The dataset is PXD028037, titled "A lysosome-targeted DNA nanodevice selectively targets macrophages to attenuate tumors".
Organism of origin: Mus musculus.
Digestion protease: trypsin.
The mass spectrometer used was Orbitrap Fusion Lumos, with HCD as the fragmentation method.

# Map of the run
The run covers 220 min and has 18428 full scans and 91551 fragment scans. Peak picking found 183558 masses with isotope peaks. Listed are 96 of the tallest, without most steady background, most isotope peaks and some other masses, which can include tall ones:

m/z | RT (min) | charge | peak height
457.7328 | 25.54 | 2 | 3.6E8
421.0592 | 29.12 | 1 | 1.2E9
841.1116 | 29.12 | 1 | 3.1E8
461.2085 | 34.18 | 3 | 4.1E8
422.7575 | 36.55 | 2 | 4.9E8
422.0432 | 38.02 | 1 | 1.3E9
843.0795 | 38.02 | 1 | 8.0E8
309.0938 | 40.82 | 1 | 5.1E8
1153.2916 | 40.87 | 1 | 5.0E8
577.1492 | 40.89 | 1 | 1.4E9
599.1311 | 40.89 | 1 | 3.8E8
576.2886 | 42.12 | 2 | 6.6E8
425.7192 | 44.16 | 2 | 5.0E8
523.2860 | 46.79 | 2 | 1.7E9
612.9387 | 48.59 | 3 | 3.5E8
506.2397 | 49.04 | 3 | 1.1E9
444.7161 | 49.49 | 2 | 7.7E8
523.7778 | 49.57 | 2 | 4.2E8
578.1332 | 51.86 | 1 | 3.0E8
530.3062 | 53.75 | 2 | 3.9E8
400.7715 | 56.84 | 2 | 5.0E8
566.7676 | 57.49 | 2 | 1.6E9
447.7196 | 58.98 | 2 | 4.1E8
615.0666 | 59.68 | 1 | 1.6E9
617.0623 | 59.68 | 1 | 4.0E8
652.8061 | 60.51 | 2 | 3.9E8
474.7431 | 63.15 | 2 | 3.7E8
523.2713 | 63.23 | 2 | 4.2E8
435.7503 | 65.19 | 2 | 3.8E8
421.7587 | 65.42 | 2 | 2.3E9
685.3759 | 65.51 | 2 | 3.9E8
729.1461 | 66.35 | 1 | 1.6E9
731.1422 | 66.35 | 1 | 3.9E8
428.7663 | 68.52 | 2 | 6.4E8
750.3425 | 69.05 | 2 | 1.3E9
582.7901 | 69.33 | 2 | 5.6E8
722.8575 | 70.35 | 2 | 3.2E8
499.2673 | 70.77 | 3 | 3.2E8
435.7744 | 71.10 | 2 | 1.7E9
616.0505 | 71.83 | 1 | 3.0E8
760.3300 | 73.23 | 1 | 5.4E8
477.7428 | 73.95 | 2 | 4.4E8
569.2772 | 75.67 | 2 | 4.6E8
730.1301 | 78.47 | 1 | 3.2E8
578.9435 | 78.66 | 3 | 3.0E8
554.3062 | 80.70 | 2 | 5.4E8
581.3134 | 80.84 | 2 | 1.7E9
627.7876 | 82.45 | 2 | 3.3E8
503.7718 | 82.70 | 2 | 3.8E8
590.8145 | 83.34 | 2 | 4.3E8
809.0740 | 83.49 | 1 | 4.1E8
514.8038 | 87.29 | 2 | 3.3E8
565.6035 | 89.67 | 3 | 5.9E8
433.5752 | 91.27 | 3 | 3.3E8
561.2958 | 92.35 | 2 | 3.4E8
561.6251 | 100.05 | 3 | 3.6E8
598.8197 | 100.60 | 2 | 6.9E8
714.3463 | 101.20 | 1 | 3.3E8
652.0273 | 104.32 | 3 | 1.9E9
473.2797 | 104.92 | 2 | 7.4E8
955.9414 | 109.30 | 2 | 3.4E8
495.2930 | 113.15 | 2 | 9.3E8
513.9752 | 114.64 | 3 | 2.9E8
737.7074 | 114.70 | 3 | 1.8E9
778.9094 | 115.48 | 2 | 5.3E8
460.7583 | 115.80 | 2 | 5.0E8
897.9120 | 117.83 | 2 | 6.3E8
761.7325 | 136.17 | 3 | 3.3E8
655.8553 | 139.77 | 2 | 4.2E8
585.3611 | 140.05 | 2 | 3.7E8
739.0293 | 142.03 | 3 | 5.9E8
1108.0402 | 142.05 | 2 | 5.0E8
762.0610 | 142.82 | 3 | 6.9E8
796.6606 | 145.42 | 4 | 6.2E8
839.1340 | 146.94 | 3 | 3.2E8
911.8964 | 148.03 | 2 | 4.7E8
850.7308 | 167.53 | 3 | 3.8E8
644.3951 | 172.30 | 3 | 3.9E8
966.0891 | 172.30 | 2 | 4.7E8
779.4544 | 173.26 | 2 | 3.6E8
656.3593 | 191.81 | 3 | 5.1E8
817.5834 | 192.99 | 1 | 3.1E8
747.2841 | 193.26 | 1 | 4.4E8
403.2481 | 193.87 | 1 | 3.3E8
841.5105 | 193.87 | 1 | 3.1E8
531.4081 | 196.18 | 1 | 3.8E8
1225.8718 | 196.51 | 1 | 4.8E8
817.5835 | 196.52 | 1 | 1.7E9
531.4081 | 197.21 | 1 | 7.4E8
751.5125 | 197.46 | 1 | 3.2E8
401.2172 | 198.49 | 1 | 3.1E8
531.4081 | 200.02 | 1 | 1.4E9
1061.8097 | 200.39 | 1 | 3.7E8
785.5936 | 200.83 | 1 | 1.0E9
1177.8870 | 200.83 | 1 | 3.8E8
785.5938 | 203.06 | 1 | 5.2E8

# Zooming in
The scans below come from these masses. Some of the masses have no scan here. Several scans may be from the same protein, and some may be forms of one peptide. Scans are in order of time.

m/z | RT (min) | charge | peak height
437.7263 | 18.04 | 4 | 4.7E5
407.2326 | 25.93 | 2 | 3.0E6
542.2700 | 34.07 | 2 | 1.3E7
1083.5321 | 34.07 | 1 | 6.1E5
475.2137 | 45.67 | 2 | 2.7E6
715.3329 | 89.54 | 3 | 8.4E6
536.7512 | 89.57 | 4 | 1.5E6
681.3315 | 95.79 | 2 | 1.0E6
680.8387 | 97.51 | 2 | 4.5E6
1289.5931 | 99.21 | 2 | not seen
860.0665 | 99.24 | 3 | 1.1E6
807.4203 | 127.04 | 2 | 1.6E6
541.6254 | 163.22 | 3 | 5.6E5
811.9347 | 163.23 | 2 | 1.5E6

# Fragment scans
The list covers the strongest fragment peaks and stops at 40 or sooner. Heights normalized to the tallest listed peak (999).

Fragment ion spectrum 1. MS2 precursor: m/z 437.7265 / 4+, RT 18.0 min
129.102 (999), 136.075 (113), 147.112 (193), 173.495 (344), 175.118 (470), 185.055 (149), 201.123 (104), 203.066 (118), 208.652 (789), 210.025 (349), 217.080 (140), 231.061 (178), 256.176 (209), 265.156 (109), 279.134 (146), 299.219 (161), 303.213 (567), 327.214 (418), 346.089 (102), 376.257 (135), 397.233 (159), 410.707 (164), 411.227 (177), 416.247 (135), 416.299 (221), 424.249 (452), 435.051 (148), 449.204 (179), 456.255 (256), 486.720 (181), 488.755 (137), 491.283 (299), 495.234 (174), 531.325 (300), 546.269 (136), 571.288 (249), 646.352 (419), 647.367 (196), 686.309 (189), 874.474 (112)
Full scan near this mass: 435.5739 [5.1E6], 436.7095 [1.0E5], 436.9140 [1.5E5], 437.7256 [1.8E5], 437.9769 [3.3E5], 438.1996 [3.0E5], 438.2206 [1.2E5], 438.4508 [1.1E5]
Labelled peaks: y1 +R (175.118) | y2 +K (303.213) | y3 +L (416.299) | y3(2+) (208.652) | y4 +D (531.325) | y5 +D (646.352) | y7 +DI (874.474) | b8(2+) (495.234) | b8-NH3(2+) (486.720)
Top candidate: KNHTHQQDIDDLKR - almost certain, 99%

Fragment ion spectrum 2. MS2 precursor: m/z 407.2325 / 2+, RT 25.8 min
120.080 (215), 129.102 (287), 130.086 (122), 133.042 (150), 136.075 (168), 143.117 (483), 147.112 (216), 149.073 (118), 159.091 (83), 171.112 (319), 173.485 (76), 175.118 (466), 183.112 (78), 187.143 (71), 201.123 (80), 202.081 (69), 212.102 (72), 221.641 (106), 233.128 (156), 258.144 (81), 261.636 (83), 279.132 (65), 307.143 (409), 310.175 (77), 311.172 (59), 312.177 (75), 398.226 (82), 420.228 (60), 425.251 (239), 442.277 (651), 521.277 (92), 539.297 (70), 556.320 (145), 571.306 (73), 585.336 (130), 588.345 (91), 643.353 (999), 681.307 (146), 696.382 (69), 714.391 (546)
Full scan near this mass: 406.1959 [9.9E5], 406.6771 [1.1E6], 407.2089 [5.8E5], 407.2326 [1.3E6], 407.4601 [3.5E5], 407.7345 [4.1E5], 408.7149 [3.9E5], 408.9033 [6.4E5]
Labelled peaks: y1 +R (175.118) | y4 +PGL (442.277) | y4(2+) (221.641) | y5 +N (556.320) | y6 +S (643.353) | y7 +A (714.391) | b2 +VA (171.112) | b3 +S (258.144) | y4-NH3 (425.251) | y5-NH3 (539.297) | y7-H2O (696.382) | a2 (143.117) | precursor-H2O(2+) (398.226) | internal SN (202.081) | internal NP (212.102)
Top candidate: VASNPGLR - almost certain, 99%

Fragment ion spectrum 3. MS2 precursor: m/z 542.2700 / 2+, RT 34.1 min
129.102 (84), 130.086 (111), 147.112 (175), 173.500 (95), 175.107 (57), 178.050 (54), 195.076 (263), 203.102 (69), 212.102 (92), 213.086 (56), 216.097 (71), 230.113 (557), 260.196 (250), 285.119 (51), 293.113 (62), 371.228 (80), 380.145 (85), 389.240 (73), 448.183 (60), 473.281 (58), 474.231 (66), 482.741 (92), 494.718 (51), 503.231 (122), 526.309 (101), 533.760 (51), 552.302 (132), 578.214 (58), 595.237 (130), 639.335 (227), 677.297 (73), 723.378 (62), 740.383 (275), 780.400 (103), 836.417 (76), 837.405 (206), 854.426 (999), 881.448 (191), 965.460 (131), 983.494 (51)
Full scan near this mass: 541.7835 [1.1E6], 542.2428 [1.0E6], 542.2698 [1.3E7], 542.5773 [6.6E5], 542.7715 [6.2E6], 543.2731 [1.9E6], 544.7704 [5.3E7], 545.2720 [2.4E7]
Labelled peaks: y1 +K (147.112) | y2 +I (260.196) | y3 +E (389.240) | y4 +Y (552.302) | y5 +S (639.335) | y6 +T (740.383) | y7 +N (854.426) | b2 +TQ (230.113) | y1-H2O (129.102) | y1-NH3 (130.086) | y3-H2O (371.228) | y7-H2O (836.417) | y7-NH3 (837.405) | y8-NH3 (965.460) | y8-H2O(2+) (482.741) | b2-H2O (212.102) | b2-NH3 (213.086) | precursor-NH3(2+) (533.760) | internal NT (216.097) | internal YE (293.113) | internal SYE (380.145)
Top candidate: TQNTSYEIK - almost certain, 99%
Looks chimeric with: TTTGSYIANR [z=2] - b2 (203.102) | y4 (473.281) | y6 (723.378) | y7 (780.400) | y8 (881.448)

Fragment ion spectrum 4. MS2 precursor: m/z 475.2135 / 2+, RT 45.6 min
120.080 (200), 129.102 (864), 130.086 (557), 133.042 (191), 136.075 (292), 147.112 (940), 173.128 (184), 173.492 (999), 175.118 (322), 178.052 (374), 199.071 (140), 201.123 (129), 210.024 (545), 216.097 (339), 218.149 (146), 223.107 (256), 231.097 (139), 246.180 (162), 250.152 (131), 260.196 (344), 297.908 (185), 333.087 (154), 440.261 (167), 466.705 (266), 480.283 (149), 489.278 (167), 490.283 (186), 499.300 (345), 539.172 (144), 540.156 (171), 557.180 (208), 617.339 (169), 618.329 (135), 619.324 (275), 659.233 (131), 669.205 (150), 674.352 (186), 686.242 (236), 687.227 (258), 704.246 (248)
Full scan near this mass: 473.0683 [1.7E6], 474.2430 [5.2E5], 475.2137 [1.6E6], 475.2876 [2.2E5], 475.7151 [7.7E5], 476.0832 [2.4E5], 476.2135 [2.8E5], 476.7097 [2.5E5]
Labelled peaks: y1 +K (147.112) | y2 +V (246.180) | y4 +SF (480.283) | y5 +H (617.339) | b3 +C(+57.02)GD (333.087) | b5 +HS (557.180) | b6 +F (704.246) | y1-H2O (129.102) | y1-NH3 (130.086) | b5-H2O (539.172) | b6-H2O (686.242) | a1 (133.042) | precursor-NH3(2+) (466.705) | imm(F) (120.080)
Top candidate: C(+57.02)GDHSFVK - almost certain, 98%

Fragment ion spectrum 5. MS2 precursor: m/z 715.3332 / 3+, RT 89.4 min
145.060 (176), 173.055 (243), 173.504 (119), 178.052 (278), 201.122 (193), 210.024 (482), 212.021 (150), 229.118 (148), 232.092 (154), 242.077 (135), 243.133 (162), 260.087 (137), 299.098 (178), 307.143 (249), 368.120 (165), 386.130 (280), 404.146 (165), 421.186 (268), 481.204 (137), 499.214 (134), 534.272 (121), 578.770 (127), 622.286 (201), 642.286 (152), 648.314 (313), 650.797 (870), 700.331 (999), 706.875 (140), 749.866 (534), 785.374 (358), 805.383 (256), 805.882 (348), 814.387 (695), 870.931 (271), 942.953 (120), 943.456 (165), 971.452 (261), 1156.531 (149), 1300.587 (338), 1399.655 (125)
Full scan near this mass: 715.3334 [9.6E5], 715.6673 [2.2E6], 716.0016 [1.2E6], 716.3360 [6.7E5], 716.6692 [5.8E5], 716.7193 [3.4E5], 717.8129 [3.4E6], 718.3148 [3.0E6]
Labelled peaks: y2 +C(+57.02)K (307.143) | y3 +N (421.186) | y4 +I (534.272) | y5 +N (648.314) | y6 +H (785.374) | y7 +W (971.452) | y9 +GQ (1156.531) | y9(2+) (578.770) | y10(2+) +S (622.286) | y11 +G (1300.587) | y11(2+) (650.797) | y12 +V (1399.655) | y12(2+) (700.331) | y13(2+) +V (749.866) | y14(2+) +E (814.387) | y15(2+) +I (870.931) | y17(2+) +GS (942.953) | b2 +DG (173.055) | b3 +S (260.087) | b5 +GS (404.146) | y11-NH3(2+) (642.286) | y14-H2O(2+) (805.383) | b3-H2O (242.077) | b4-H2O (299.098) | b5-H2O (386.130) | b6-H2O (499.214) | a2 (145.060) | a3 (232.092) | internal SI (201.122) | internal EV (229.118) | internal IE (243.133) | y14-H2O(2+) iso1 (805.882) | y17(2+) iso1 (943.456)
Top candidate: DGSGSIEVVGSGQWHNINC(+57.02)K - almost certain, 99%

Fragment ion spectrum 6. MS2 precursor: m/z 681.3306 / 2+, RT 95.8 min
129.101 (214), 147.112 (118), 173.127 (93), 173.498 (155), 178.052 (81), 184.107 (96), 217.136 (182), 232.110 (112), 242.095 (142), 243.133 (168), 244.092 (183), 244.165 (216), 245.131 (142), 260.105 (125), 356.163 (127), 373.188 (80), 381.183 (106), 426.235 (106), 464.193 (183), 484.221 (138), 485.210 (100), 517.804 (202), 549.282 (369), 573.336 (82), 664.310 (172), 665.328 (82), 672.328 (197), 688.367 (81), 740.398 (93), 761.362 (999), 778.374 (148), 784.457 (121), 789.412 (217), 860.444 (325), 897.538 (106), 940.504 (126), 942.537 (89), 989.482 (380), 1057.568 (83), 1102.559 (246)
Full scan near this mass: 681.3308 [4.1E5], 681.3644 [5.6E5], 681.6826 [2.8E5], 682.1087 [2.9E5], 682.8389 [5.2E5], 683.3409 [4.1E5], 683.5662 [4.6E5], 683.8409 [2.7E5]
Labelled peaks: y4 (549.282) | y5 +N(+0.98) (664.310) | y6 +P (761.362) | y6(2+) (381.183) | y7 +V (860.444) | y8 +E (989.482) | y9 +I (1102.559) | b2 +QM (260.105) | b3 +I (373.188) | b2-H2O (242.095) | b3-NH3 (356.163) | b4-H2O (484.221) | b4-NH3 (485.210) | a2 (232.110) | precursor-H2O(2+) (672.328) | internal MI-CO (217.136) | internal IE (243.133) | internal MI (245.131)
Top candidate: QMIEVPN(+0.98)C(+57.02)ITR - almost certain, 99%

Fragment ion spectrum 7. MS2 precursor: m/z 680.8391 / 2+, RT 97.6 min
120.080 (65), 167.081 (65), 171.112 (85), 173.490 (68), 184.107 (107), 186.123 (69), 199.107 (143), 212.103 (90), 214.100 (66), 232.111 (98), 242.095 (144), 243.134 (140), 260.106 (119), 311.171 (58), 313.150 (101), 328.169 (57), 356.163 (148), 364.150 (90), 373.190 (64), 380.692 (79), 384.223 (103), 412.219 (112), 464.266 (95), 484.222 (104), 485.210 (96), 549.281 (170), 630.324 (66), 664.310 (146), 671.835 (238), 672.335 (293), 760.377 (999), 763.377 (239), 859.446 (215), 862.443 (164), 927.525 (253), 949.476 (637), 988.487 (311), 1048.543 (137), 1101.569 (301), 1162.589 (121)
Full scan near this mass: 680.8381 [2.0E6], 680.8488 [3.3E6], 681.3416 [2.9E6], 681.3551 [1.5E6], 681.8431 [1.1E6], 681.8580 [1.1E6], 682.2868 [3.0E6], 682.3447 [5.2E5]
Compared with scan 6, this peptide measures about 0.98 Da lighter. Recurring here: that scan's b2, b3 and y4. Shifted by that mass, divided by the ion's charge: that scan's y6 to 760.377, y6(2+) to 380.692, y7 to 859.446, y8 to 988.487, y9 to 1101.569.
Labelled peaks: y4 (549.281) | y6 +PN (760.377) | y6(2+) (380.692) | y7 +V (859.446) | y8 +E (988.487) | y9 +I (1101.569) | b2 +QM (260.106) | b3 +I (373.190) | b2-H2O (242.095) | b3-NH3 (356.163) | b4-H2O (484.222) | b4-NH3 (485.210) | a2 (232.111) | precursor-H2O(2+) (671.835) | internal PN-CO (184.107) | internal PN (212.103) | internal IE (243.134) | internal VPN (311.171) | precursor-H2O(2+) iso1 (672.335)
Top candidate: QMIEVPNC(+57.02)ITR - almost certain, 99%

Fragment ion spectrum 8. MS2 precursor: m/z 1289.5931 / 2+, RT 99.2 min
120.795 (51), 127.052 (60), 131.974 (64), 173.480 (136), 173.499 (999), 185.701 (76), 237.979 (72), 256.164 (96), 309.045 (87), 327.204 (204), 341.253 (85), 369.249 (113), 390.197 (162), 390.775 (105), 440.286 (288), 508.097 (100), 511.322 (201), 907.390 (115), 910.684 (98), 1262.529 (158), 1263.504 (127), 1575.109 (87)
Labelled peaks: y3 +NEK (390.197) | y7 (907.390) | y10 +PEE (1262.529) | b3 +LAA (256.164) | b4 +L (369.249) | b5 +A (440.286) | a4 (341.253) | internal AALA (327.204)
Top candidate: LAALALASSENSSTPEEC(+57.02)EEVNEK - highly likely, 90%

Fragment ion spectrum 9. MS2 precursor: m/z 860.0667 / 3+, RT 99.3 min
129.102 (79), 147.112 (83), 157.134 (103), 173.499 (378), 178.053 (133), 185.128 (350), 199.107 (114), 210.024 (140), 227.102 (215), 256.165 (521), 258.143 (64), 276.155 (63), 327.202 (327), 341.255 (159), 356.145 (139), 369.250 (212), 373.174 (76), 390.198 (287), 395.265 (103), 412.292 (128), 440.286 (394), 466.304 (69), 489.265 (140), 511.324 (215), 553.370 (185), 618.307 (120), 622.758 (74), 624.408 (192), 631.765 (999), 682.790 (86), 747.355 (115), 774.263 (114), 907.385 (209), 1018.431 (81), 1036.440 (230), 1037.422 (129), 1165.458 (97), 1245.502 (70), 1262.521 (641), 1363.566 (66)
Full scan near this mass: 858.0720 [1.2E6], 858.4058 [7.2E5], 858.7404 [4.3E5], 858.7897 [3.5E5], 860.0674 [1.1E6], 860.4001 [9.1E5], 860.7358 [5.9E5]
Same neutral mass as scan 8, at another charge and at about the same time. Recurring here: scan 8's b3, b4, b5, y3, y7 and y10.
Labelled peaks: y1 +K (147.112) | y2 +E (276.155) | y3 +N (390.198) | y4 +V (489.265) | y5 +E (618.307) | y6 +E (747.355) | y7 +C(+57.02) (907.385) | y9 +EE (1165.458) | y10 +P (1262.521) | y10(2+) (631.765) | y11 +T (1363.566) | b2 +LA (185.128) | b3 +A (256.165) | b4 +L (369.250) | b5 +A (440.286) | b6 +L (553.370) | b7 +A (624.408) | y1-H2O (129.102) | y2-H2O (258.143) | y3-NH3 (373.174) | y10-NH3 (1245.502) | y10-H2O(2+) (622.758) | a2 (157.134) | a4 (341.255) | a5 (412.292) | internal TP (199.107) | internal PE (227.102) | internal AALA (327.202) | internal PEE (356.145) | internal PEEC(+57.02)EE (774.263)
Top candidate: LAALALASSENSSTPEEC(+57.02)EEVNEK - almost certain, 99%

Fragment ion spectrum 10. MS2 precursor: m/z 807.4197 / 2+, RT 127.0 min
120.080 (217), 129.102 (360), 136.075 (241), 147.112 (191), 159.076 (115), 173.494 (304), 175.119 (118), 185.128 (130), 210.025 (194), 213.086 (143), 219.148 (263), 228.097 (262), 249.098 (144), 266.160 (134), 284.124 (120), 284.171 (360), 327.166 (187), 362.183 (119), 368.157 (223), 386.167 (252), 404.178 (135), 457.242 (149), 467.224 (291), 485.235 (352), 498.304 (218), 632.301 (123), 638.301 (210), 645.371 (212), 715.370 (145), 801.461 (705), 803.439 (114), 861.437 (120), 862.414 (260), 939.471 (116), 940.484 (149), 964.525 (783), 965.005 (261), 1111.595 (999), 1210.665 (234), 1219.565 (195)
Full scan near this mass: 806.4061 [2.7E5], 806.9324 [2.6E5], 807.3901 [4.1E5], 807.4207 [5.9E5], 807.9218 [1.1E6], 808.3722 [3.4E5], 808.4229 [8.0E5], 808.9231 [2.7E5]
Labelled peaks: y1 +K (147.112) | y2 +H (284.171) | y4 +TL (498.304) | y5 +F (645.371) | y7 +GV (801.461) | y8 +Y (964.525) | y9 +F (1111.595) | y10 +V (1210.665) | b2 +GT (159.076) | b5 +SGT (404.178) | y1-H2O (129.102) | y2-H2O (266.160) | b3-H2O (228.097) | b5-H2O (386.167) | b6-H2O (485.235) | b7-H2O (632.301) | imm(F) (120.080) | imm(Y) (136.075)
Top candidate: GTSGTVFYGVFTLHK - almost certain, 99%

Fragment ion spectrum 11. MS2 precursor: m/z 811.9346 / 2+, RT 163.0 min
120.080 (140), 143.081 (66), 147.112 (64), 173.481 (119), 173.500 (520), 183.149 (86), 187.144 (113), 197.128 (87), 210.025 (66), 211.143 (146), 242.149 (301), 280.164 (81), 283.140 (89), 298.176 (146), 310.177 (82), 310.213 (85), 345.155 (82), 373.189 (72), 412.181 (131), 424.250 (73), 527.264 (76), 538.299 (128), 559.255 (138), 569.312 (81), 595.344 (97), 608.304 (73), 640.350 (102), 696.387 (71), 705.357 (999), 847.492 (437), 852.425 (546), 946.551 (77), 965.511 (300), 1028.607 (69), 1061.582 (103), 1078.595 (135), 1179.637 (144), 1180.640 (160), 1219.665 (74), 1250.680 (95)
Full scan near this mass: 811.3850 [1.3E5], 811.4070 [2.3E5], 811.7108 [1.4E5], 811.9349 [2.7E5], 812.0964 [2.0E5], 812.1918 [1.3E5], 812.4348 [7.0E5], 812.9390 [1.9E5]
Labelled peaks: y1 +K (147.112) | y5 (608.304) | y6 +P (705.357) | y7 +F (852.425) | y8 +L (965.511) | y9 +L (1078.595) | y10 +T (1179.637) | y11 +A (1250.680) | b2 +AA (143.081) | b3 +V (242.149) | b4 +M (373.189) | b6-H2O (527.264) | b7-H2O (640.350) | internal PGQ (283.140) | internal PGQE (412.181) | internal PGQEF (559.255) | imm(F) (120.080) | y10 iso1 (1180.640)
Top candidate: AAVMATLLFPGQEFK - almost certain, 99%

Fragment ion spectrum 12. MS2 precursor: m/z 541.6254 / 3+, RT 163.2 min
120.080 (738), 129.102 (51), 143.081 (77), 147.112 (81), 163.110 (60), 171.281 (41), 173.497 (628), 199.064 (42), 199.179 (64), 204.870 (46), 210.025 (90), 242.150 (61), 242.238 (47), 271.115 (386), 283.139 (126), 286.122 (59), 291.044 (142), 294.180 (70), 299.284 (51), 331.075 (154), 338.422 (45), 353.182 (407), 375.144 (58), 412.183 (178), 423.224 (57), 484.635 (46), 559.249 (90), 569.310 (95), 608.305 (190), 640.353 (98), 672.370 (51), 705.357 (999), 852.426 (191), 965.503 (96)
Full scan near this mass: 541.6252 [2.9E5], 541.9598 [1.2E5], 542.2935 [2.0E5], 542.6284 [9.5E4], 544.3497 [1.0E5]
The same neutral mass as scan 11, at another charge and at about the same time. The peaks in common include that scan's b2, b3, y1, y5, y6, y7 and y8.
Labelled peaks: y1 +K (147.112) | y2 +F (294.180) | y3 +E (423.224) | y5 +GQ (608.305) | y6 +P (705.357) | y6(2+) (353.182) | y7 +F (852.426) | y8 +L (965.503) | b2 +AA (143.081) | b3 +V (242.150) | y1-H2O (129.102) | b7-H2O (640.353) | internal PGQ (283.139) | internal PGQE (412.183) | internal PGQEF (559.249) | imm(F) (120.080)
Top candidate: AAVMATLLFPGQEFK - almost certain, 99%

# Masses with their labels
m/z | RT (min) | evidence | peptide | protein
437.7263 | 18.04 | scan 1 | KNHTHQQDIDDLKR | Max
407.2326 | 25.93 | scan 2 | VASNPGLR | Smpdl3a
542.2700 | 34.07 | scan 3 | TQNTSYEIK | Ifi211 (or a close relative)
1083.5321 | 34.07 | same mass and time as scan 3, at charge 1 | TQNTSYEIK | Ifi211 (or a close relative)
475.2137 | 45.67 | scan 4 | C(+57.02)GDHSFVK | Ifi211 (or a close relative)
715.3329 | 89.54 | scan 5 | DGSGSIEVVGSGQWHNINC(+57.02)K | Ifi211 (or a close relative)
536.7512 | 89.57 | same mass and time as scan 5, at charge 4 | DGSGSIEVVGSGQWHNINC(+57.02)K | Ifi211 (or a close relative)
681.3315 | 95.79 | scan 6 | QMIEVPN(+0.98)C(+57.02)ITR | Ifi211 (or a close relative)
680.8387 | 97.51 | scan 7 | QMIEVPNC(+57.02)ITR | Ifi211 (or a close relative)
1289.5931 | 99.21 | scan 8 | LAALALASSENSSTPEEC(+57.02)EEVNEK | Nop56
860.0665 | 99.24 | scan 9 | LAALALASSENSSTPEEC(+57.02)EEVNEK | Nop56
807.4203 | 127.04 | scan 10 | GTSGTVFYGVFTLHK | Ifi211 (or a close relative)
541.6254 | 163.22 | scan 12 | AAVMATLLFPGQEFK | Apip
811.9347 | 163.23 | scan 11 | AAVMATLLFPGQEFK | Apip

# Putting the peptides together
- Scans 3, 4, 5, 6, 7 and 10: 5 peptides of Interferon-activable protein 211 (Ifi211, P0DOV1). These scans cover residues 310-320, 334-348, 353-381 and 404-411 of its 425 residues. Each could also come from a close relative.